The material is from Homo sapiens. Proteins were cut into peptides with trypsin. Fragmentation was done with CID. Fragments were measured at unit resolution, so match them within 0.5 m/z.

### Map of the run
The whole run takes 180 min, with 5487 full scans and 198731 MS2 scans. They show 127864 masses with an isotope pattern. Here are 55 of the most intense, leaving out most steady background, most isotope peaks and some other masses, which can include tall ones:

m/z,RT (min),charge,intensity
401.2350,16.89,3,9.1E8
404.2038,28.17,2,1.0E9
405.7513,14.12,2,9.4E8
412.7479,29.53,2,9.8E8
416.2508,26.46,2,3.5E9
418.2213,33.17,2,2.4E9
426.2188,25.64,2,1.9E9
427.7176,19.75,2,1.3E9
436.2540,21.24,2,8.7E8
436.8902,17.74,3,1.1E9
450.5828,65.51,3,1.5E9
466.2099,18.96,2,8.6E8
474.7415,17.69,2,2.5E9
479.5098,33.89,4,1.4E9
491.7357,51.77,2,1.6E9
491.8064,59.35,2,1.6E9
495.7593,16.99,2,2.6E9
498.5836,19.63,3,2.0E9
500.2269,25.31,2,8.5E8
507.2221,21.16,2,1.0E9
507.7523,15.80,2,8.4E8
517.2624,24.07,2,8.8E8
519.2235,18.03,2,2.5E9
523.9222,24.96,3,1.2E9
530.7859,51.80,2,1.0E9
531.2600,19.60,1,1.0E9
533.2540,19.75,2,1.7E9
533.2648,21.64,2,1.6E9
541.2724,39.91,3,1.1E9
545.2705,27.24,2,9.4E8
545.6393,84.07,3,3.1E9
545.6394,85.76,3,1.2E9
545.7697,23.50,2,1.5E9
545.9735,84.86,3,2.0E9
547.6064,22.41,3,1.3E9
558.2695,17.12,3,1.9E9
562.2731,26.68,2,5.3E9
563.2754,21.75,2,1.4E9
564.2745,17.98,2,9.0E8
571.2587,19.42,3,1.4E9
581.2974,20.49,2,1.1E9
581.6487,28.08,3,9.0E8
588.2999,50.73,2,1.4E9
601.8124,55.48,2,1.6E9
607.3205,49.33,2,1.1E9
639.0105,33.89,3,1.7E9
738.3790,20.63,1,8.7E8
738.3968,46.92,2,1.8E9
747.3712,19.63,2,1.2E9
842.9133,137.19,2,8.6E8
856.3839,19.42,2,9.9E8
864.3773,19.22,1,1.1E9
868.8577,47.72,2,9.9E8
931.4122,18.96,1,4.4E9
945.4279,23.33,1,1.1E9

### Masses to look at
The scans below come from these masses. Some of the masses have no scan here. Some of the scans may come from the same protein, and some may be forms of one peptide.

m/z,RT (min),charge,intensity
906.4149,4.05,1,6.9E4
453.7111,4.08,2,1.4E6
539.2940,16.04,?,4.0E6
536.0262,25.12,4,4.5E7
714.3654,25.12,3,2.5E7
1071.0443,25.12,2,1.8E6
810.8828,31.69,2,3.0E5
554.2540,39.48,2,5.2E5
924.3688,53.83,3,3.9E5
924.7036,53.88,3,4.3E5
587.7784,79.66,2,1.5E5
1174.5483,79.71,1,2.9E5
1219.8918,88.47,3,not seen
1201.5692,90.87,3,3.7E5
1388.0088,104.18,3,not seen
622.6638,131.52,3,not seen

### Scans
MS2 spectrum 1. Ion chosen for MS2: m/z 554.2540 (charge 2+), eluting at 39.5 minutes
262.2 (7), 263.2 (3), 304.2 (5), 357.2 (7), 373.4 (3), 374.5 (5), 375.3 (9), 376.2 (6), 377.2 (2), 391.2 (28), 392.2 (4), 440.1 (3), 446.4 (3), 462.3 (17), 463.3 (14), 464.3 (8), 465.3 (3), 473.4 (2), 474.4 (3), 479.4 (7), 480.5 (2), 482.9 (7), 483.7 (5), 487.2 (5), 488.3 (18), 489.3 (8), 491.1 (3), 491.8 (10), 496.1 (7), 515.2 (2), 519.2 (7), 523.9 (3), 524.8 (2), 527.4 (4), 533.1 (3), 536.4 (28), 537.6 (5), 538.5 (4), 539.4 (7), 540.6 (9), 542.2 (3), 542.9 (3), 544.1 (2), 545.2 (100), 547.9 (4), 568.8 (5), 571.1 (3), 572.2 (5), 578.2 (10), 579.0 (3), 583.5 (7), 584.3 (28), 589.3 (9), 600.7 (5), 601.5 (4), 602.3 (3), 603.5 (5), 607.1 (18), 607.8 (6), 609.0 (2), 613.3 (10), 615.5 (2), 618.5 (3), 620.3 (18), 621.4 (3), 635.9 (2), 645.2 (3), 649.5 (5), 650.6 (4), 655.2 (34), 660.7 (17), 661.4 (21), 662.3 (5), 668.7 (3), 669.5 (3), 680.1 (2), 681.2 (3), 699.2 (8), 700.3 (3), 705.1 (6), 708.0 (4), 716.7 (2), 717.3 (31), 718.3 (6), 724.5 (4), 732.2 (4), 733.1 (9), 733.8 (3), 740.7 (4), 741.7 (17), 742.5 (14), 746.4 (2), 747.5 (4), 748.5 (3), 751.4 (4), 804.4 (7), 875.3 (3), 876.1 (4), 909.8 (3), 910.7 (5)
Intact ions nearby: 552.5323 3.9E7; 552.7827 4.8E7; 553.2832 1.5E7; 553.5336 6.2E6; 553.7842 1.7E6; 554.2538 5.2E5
Best hit: DIQMTQSPST
Conf.: 99%
Peak assignments: 304.2: y3, 357.2: b3, 391.2: y4, 392.2: y4 M+1, 488.3: b4, 519.2: y5, 545.2: prec-H2O++, 589.3: b5, 620.3: y6, 621.4: y6 M+1, 717.3: b6, 718.3: b6 M+1, 751.4: y7, 804.4: b7

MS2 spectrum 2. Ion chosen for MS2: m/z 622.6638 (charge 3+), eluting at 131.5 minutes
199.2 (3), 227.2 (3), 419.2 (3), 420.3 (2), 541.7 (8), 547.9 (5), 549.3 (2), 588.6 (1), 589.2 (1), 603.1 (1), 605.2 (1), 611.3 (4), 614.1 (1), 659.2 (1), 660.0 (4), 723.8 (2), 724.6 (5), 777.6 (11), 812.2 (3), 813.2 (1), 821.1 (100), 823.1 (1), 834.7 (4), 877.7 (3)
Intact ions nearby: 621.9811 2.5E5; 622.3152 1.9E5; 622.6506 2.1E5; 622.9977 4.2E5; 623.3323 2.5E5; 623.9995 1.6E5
Best hit: M[Oxidation]IC[Carbamidomethyl]QEVKAITKLNSSK
Conf.: 90%
Peak assignments: 777.6: y7, 877.7: a7

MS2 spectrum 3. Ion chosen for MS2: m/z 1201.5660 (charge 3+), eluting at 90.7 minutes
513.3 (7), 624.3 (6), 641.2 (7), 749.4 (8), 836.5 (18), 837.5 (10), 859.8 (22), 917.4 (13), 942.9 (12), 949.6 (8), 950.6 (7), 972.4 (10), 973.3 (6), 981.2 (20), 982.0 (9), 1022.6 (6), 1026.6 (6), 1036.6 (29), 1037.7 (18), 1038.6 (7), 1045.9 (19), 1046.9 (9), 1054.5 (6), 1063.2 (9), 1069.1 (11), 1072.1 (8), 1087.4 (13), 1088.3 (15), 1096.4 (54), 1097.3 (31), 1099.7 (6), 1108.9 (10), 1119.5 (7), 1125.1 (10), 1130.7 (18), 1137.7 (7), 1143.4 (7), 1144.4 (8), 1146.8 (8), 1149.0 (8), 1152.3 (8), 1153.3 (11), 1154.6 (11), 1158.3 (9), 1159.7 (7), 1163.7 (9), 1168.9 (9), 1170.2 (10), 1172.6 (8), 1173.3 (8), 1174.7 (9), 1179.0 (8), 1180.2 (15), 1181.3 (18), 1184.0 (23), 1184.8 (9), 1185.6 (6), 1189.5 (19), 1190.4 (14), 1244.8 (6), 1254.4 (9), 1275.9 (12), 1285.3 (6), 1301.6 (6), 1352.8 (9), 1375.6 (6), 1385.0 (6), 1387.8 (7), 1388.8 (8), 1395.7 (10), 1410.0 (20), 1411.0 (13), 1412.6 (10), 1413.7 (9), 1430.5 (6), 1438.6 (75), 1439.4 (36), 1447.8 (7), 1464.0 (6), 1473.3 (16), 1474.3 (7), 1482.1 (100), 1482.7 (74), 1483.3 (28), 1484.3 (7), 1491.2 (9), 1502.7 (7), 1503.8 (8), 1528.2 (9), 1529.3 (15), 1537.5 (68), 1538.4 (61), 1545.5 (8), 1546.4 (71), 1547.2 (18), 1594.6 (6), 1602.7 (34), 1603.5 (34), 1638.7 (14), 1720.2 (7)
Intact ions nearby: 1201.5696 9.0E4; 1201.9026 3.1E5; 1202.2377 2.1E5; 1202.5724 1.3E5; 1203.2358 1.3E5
Best hit: VDNALQSGNSQ[Ammonia-loss]ESVTEQDSKDSTYSLSSTLTLSK
Conf.: 30%
Other candidates: VDNALQSGN[Ammonia-loss]SQESVTEQDSKDSTYSLSSTLTLSK (confidence 30%); VDNALQSGNSQESVTEQ[Ammonia-loss]DSKDSTYSLSSTLTLSK (confidence 15%); something unlisted (confidence 25%)
Peak assignments for the first candidate: 513.3: b5, 624.3: b6-NH3, 641.2: b6, 749.4: y7, 836.5: y8, 837.5: y8 M+1, 917.4: y17++, 949.6: y9, 981.2: y18++, 1036.6: y10, 1037.7: y10 M+1, 1045.9: y19++, 1096.4: y20++, 1108.9: b21++, 1152.3: b22++, 1168.9: y33+++, 1180.2: y22-H2O++, 1189.5: y22++, 1352.8: y25++, 1387.8: y13, 1395.7: b14-NH3, 1410.0: y26++, 1412.6: b14, 1413.7: b14 M+1, 1438.6: y27++, 1482.1: y28++, 1502.7: y14, 1602.7: y30++

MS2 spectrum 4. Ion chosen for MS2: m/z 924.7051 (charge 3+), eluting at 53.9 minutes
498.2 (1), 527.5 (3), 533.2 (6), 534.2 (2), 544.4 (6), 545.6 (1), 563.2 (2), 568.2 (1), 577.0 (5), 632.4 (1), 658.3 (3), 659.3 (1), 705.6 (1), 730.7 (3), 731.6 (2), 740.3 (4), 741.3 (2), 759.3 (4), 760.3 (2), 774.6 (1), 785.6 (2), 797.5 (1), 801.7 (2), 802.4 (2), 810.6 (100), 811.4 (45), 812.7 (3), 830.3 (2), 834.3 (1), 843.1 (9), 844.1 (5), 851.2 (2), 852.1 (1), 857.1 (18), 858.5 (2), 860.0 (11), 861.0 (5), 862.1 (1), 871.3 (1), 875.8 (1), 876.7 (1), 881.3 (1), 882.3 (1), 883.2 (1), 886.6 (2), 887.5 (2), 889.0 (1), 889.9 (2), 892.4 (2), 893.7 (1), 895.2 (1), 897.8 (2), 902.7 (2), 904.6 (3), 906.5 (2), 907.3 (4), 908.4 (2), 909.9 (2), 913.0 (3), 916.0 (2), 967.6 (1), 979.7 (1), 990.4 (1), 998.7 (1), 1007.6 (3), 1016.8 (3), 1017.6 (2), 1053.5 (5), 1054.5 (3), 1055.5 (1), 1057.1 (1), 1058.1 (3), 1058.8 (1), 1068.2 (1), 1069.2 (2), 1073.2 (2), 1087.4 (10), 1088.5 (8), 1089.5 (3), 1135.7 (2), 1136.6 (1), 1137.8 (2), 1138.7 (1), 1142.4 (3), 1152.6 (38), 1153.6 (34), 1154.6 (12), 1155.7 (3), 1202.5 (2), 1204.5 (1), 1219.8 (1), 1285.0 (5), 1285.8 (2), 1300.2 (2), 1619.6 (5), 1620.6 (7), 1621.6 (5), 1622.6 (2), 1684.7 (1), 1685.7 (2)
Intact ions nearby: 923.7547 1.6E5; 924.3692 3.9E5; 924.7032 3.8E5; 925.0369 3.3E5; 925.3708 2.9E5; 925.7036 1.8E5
Best hit: LHESC[Carbamidomethyl]LGQQVPC[Carbamidomethyl]C[Carbamidomethyl]DPC[Carbamidomethyl]ATC[Carbamidomethyl]YC[Carbamidomethyl]R via the M+1 peak
Conf.: 98%
Peak assignments: 527.5: b9++, 544.4: y8++, 577.0: b10++, 658.3: y4, 659.3: y4 M+1, 740.3: b6, 759.3: y5, 760.3: y5 M+1, 785.6: b13++, 810.6: y12++, 843.1: b14++, 860.0: y13++, 1053.5: b9, 1054.5: b9 M+1, 1087.4: y8, 1088.5: y8 M+1, 1152.6: b10, 1153.6: b10 M+1, 1619.6: y12

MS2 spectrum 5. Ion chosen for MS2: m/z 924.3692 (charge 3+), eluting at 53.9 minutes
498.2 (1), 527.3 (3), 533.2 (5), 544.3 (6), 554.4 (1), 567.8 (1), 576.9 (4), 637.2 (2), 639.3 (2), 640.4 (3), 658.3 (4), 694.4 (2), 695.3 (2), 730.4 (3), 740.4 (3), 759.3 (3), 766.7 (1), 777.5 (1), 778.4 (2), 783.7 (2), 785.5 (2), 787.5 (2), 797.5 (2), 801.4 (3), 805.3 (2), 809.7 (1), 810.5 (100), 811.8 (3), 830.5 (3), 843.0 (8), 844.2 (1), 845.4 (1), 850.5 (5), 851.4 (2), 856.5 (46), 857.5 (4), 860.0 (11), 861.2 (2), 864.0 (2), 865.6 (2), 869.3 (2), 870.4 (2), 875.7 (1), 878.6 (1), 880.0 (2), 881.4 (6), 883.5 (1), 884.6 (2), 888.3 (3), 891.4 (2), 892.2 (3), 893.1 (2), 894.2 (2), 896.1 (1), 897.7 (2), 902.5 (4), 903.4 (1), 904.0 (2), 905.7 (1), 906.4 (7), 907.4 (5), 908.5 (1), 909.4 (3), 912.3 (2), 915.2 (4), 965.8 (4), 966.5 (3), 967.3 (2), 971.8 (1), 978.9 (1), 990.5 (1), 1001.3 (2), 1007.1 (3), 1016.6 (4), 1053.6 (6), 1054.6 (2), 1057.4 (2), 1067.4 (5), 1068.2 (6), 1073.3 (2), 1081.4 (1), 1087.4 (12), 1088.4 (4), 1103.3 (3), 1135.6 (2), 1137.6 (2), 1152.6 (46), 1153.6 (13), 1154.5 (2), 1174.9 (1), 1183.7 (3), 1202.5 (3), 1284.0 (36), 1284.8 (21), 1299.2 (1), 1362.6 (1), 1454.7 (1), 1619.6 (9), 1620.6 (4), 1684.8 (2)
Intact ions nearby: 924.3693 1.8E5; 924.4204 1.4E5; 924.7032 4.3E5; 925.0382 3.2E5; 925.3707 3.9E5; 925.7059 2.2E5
Best hit: LHESC[Carbamidomethyl]LGQQVPC[Carbamidomethyl]C[Carbamidomethyl]DPC[Carbamidomethyl]ATC[Carbamidomethyl]YC[Carbamidomethyl]R
Conf.: 99%
Peak assignments: 527.3: b9++, 544.3: y8++, 576.9: b10++, 640.4: y4-H2O, 658.3: y4, 740.4: b6, 759.3: y5, 810.5: y12++, 830.5: y6, 843.0: b14++, 860.0: y13++, 1007.1: b17++, 1016.6: y16++, 1053.6: b9, 1054.6: b9 M+1, 1057.4: b18++, 1087.4: y8, 1088.4: y8 M+1, 1137.6: b19++, 1152.6: b10, 1153.6: b10 M+1, 1202.5: y9, 1619.6: y12, 1620.6: y12 M+1

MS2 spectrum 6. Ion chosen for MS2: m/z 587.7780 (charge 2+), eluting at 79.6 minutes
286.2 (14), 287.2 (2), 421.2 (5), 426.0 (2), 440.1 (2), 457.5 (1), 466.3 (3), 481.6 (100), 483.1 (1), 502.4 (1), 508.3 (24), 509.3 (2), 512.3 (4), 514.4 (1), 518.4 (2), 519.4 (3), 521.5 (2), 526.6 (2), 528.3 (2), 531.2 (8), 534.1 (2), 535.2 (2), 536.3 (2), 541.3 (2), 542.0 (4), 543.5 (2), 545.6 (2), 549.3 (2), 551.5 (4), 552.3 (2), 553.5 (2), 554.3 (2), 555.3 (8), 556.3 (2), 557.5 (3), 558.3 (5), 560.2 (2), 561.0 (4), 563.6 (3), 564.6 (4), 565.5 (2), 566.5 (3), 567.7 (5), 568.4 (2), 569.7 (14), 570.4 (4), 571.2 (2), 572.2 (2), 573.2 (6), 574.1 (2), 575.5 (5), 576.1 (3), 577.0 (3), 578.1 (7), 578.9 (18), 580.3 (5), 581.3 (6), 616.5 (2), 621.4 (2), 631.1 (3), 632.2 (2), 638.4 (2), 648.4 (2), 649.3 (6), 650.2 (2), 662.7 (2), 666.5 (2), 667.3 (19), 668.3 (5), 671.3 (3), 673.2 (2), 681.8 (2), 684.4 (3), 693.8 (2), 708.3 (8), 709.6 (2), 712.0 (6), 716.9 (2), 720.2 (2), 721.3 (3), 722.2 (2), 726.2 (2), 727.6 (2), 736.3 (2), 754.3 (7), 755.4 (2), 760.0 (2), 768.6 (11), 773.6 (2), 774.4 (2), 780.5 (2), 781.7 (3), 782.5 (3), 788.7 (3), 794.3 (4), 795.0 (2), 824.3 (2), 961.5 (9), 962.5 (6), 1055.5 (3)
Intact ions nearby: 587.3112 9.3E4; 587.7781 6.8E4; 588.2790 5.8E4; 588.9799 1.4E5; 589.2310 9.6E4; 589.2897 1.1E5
Best hit: DSTYSLSSTLT
Conf.: 99%
Peak assignments: 286.2: b3-H2O, 421.2: y4, 508.3: y5, 509.3: y5 M+1, 578.9: prec-H2O++, 621.4: y6, 649.3: b6-H2O, 650.2: b6-H2O M+1, 667.3: b6, 668.3: b6 M+1, 708.3: y7, 736.3: b7-H2O, 754.3: b7, 755.4: b7 M+1, 1055.5: b10

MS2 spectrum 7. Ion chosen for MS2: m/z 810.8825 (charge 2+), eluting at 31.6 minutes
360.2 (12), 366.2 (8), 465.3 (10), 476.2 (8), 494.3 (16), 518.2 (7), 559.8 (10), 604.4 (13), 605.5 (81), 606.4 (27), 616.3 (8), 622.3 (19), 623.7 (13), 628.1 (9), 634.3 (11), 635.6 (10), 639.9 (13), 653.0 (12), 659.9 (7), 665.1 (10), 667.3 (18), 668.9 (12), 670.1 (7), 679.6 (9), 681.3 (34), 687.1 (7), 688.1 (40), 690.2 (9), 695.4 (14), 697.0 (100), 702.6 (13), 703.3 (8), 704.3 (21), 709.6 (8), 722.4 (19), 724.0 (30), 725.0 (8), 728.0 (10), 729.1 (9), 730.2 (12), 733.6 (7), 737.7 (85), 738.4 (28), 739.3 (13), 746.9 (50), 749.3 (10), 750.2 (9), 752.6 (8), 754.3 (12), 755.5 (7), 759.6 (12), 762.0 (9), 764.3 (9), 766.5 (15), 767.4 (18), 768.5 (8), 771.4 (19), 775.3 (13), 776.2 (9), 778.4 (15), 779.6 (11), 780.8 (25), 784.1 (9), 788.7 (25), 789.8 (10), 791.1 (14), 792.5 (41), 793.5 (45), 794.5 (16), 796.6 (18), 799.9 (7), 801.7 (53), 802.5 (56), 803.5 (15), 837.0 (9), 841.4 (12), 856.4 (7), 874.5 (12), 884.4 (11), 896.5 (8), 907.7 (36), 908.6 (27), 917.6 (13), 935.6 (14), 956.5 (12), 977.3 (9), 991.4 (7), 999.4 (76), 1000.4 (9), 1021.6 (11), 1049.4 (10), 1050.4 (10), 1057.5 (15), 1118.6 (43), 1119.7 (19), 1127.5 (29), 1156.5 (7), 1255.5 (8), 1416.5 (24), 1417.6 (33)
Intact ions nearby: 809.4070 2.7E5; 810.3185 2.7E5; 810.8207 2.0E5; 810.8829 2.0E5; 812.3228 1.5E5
Best hit: LDNC[Carbamidomethyl]PFHDQPHLK
Conf.: 99%
Peak assignments: 476.2: y4-H2O, 494.3: y4, 559.8: y9++, 604.4: y5-H2O, 622.3: y5, 639.9: y10++, 681.3: b11++, 697.0: y11++, 801.7: prec-H2O++, 874.5: y7, 884.4: b7, 999.4: b8, 1000.4: b8 M+1, 1021.6: y8, 1118.6: y9, 1119.7: y9 M+1, 1127.5: b9

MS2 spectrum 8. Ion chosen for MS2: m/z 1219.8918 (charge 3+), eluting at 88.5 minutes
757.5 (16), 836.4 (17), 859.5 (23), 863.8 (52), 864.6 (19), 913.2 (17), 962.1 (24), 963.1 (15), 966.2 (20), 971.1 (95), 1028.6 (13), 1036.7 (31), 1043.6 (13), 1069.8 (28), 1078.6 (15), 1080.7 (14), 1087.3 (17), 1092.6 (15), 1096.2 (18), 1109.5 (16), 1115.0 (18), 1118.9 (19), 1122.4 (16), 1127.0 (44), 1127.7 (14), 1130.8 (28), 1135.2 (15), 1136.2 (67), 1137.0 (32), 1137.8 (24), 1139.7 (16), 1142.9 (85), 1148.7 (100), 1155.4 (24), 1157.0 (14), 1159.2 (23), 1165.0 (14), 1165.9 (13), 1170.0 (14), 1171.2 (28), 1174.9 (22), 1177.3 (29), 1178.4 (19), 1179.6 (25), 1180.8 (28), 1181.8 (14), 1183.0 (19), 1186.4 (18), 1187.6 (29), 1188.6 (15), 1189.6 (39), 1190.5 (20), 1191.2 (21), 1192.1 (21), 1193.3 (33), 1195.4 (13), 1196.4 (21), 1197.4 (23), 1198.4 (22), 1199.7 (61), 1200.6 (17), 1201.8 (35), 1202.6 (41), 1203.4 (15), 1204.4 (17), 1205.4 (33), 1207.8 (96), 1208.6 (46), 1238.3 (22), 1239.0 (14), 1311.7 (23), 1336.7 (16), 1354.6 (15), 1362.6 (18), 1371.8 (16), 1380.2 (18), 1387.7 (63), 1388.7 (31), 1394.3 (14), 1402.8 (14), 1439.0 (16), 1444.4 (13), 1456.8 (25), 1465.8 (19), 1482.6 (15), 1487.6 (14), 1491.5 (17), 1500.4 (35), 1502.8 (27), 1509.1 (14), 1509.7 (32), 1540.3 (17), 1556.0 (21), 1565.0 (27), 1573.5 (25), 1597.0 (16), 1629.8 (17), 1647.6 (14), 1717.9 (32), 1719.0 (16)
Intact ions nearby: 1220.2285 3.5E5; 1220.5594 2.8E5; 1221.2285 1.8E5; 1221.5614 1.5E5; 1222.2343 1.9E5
Best hit: unknown

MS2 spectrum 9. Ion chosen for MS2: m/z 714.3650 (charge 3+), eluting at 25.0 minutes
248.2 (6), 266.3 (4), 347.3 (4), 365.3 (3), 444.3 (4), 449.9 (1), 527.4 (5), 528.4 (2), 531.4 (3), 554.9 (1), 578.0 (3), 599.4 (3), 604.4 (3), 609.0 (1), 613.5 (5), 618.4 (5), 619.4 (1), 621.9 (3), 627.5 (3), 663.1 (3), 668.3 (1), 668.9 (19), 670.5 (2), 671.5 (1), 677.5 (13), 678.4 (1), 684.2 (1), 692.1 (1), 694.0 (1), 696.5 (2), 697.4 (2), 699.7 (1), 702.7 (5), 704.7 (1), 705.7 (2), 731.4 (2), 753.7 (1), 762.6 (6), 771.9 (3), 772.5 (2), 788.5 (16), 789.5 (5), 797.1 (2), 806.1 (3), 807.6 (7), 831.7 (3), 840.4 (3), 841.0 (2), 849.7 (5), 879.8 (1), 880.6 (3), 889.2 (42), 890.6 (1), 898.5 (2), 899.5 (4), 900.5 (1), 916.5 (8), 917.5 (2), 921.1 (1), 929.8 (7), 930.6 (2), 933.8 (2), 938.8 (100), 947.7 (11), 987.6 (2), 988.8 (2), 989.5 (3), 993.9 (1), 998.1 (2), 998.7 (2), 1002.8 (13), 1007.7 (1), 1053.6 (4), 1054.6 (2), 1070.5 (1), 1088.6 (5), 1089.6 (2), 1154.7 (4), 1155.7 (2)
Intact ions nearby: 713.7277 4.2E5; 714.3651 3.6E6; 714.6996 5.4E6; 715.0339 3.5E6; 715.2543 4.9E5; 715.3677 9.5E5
Best hit: HKVYAC[Carbamidomethyl]EVTHQGLSSPVTK
Conf.: 99%
Peak assignments: 365.3: b3, 444.3: y4, 527.4: y10++, 531.4: y5, 578.0: y11++, 599.4: b5, 613.5: b10++, 618.4: y6, 619.4: y6 M+1, 627.5: y12++, 677.5: b11++, 731.4: y7, 771.9: y14++, 788.5: y8, 789.5: y8 M+1, 806.1: b14++, 807.6: y15++, 889.2: y16++, 899.5: y9-NH3, 900.5: y9-NH3 M+1, 916.5: y9, 917.5: y9 M+1, 938.8: y17++, 947.7: b17++, 987.6: b8, 1002.8: y18++, 1053.6: y10, 1054.6: y10 M+1, 1088.6: b9, 1089.6: b9 M+1, 1154.7: y11, 1155.7: y11 M+1

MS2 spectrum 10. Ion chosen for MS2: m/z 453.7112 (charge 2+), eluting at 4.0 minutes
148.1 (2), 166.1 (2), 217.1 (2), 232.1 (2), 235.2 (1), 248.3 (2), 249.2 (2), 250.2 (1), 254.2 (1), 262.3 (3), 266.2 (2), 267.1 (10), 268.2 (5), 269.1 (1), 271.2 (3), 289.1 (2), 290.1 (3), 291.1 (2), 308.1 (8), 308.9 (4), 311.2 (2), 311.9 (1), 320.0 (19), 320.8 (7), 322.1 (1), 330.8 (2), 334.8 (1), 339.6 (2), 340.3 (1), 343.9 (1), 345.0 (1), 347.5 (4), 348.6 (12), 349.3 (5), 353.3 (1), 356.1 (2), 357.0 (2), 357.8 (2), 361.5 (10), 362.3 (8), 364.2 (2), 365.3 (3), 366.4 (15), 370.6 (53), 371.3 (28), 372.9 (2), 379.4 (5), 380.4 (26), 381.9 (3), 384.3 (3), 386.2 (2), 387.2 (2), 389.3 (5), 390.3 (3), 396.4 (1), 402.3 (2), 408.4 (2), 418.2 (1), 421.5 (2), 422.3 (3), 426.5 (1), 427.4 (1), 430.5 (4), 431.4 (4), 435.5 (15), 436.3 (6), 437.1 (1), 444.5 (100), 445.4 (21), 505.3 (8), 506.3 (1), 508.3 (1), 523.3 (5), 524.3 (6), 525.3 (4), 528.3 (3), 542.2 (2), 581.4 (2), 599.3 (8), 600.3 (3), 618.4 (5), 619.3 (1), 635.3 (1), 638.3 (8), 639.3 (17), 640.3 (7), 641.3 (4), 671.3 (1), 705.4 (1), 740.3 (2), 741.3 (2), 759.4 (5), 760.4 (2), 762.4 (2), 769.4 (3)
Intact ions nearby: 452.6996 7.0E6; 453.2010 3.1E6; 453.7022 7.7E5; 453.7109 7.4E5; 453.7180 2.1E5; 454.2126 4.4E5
Best hit: HKVYAC[Carbamidomethyl]E
Conf.: 99%
Peak assignments: 248.3: b2-H2O, 290.1: y2-H2O, 308.1: y2, 365.3: b3, 379.4: y3, 380.4: b6++, 444.5: prec-H2O++, 524.3: y4-H2O, 528.3: b4, 581.4: b5-H2O, 599.3: b5, 600.3: b5 M+1, 759.4: b6, 760.4: b6 M+1, 769.4: y6

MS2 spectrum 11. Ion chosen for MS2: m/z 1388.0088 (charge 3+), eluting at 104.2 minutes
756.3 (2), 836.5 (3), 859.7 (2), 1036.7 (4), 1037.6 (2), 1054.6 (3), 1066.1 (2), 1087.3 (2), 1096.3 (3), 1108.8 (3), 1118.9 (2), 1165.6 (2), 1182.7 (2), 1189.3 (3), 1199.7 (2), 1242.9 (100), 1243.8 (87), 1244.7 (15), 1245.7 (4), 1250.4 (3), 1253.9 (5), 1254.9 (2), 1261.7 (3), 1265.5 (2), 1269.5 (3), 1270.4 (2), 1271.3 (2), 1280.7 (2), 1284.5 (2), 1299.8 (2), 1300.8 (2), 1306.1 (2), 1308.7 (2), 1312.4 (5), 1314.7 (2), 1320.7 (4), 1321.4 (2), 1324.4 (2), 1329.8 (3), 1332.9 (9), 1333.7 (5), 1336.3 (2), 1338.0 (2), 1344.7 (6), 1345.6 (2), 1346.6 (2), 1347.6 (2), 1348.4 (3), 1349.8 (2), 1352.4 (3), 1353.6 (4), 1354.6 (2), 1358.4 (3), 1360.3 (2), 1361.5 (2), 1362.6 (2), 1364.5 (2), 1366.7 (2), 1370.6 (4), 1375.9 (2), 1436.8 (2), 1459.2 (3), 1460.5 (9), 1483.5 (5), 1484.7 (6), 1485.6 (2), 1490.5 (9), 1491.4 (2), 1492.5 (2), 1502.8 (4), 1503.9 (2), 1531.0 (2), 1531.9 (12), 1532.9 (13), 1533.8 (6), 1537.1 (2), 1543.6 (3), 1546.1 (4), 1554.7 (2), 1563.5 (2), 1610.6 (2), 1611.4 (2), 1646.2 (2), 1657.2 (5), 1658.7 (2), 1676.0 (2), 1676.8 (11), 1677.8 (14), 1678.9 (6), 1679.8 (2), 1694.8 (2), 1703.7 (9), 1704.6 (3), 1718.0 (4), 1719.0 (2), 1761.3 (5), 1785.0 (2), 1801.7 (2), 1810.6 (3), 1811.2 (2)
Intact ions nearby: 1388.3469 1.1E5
Best hit: VQWKVDNALQSGNSQESVTEQDSKDSTYSLSSTLTLSK via the M+1 peak
Conf.: 25%
Other candidates: VQWKVDNALQSGN[Deamidated]SQESVTEQDSKDSTYSLSSTLTLSK (confidence 20%); VQWKVDNALQSGNSQ[Deamidated]ESVTEQDSKDSTYSLSSTLTLSK (confidence 15%); VQWKVDNALQSGNSQESVTEQ[Deamidated]DSKDSTYSLSSTLTLSK (confidence 15%); something unlisted (confidence 25%)
Peak assignments for the first candidate: 756.3: b6, 836.5: y8, 1054.6: b9, 1096.3: y20++, 1189.3: y22++, 1269.5: b11, 1270.4: b11 M+1, 1300.8: y12, 1490.5: y28++, 1502.8: y14, 1503.9: y14 M+1, 1563.5: b28++, 1703.7: y32++, 1718.0: y16, 1719.0: y16 M+1, 1810.6: y34++

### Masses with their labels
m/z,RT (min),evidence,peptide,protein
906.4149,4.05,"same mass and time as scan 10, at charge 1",HKVYAC[Carbamidomethyl]E,Immunoglobulin kappa light chain (P0DOX7) (or a close relative)
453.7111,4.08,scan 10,HKVYAC[Carbamidomethyl]E,Immunoglobulin kappa light chain (P0DOX7) (or a close relative)
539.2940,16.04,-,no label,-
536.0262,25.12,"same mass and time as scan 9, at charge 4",HKVYAC[Carbamidomethyl]EVTHQGLSSPVTK,Immunoglobulin kappa light chain (P0DOX7) (or a close relative)
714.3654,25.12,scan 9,HKVYAC[Carbamidomethyl]EVTHQGLSSPVTK,Immunoglobulin kappa light chain (P0DOX7) (or a close relative)
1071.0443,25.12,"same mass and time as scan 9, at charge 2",HKVYAC[Carbamidomethyl]EVTHQGLSSPVTK,Immunoglobulin kappa light chain (P0DOX7) (or a close relative)
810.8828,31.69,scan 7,LDNC[Carbamidomethyl]PFHDQPHLK,CST3
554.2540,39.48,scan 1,DIQMTQSPST,Immunoglobulin kappa light chain (P0DOX7) (or a close relative)
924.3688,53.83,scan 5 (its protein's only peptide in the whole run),LHESC[Carbamidomethyl]LGQQVPC[Carbamidomethyl]C[Carbamidomethyl]DPC[Carbamidomethyl]ATC[Carbamidomethyl]YC[Carbamidomethyl]R,AGRP (rests on one peptide)
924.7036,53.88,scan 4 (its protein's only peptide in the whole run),LHESC[Carbamidomethyl]LGQQVPC[Carbamidomethyl]C[Carbamidomethyl]DPC[Carbamidomethyl]ATC[Carbamidomethyl]YC[Carbamidomethyl]R via the M+1 peak,AGRP (rests on one peptide)
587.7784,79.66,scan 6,DSTYSLSSTLT,Immunoglobulin kappa light chain (P0DOX7) (or a close relative)
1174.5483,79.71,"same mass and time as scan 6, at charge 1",DSTYSLSSTLT,Immunoglobulin kappa light chain (P0DOX7) (or a close relative)
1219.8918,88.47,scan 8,no label,-
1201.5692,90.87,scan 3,VDNALQSGNSQ[Ammonia-loss]ESVTEQDSKDSTYSLSSTLTLSK (only a guess),"Immunoglobulin kappa light chain (P0DOX7) (or a close relative), if the peptide is right"
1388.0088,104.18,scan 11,VQWKVDNALQSGNSQESVTEQDSKDSTYSLSSTLTLSK via the M+1 peak (only a guess),"Immunoglobulin kappa light chain (P0DOX7) (or a close relative), if the peptide is right"
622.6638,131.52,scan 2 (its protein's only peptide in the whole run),M[Oxidation]IC[Carbamidomethyl]QEVKAITKLNSSK,RGPD1 (or a close relative) (rests on one peptide)

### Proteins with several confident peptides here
- Scans 1, 6, 9 and 10: 4 peptides of Immunoglobulin kappa light chain (P0DOX7). These scans cover residues 1-10, 170-180 and 189-207 of its 214 residues. Each could also come from a close relative. Scans 3 and 11 may belong here too.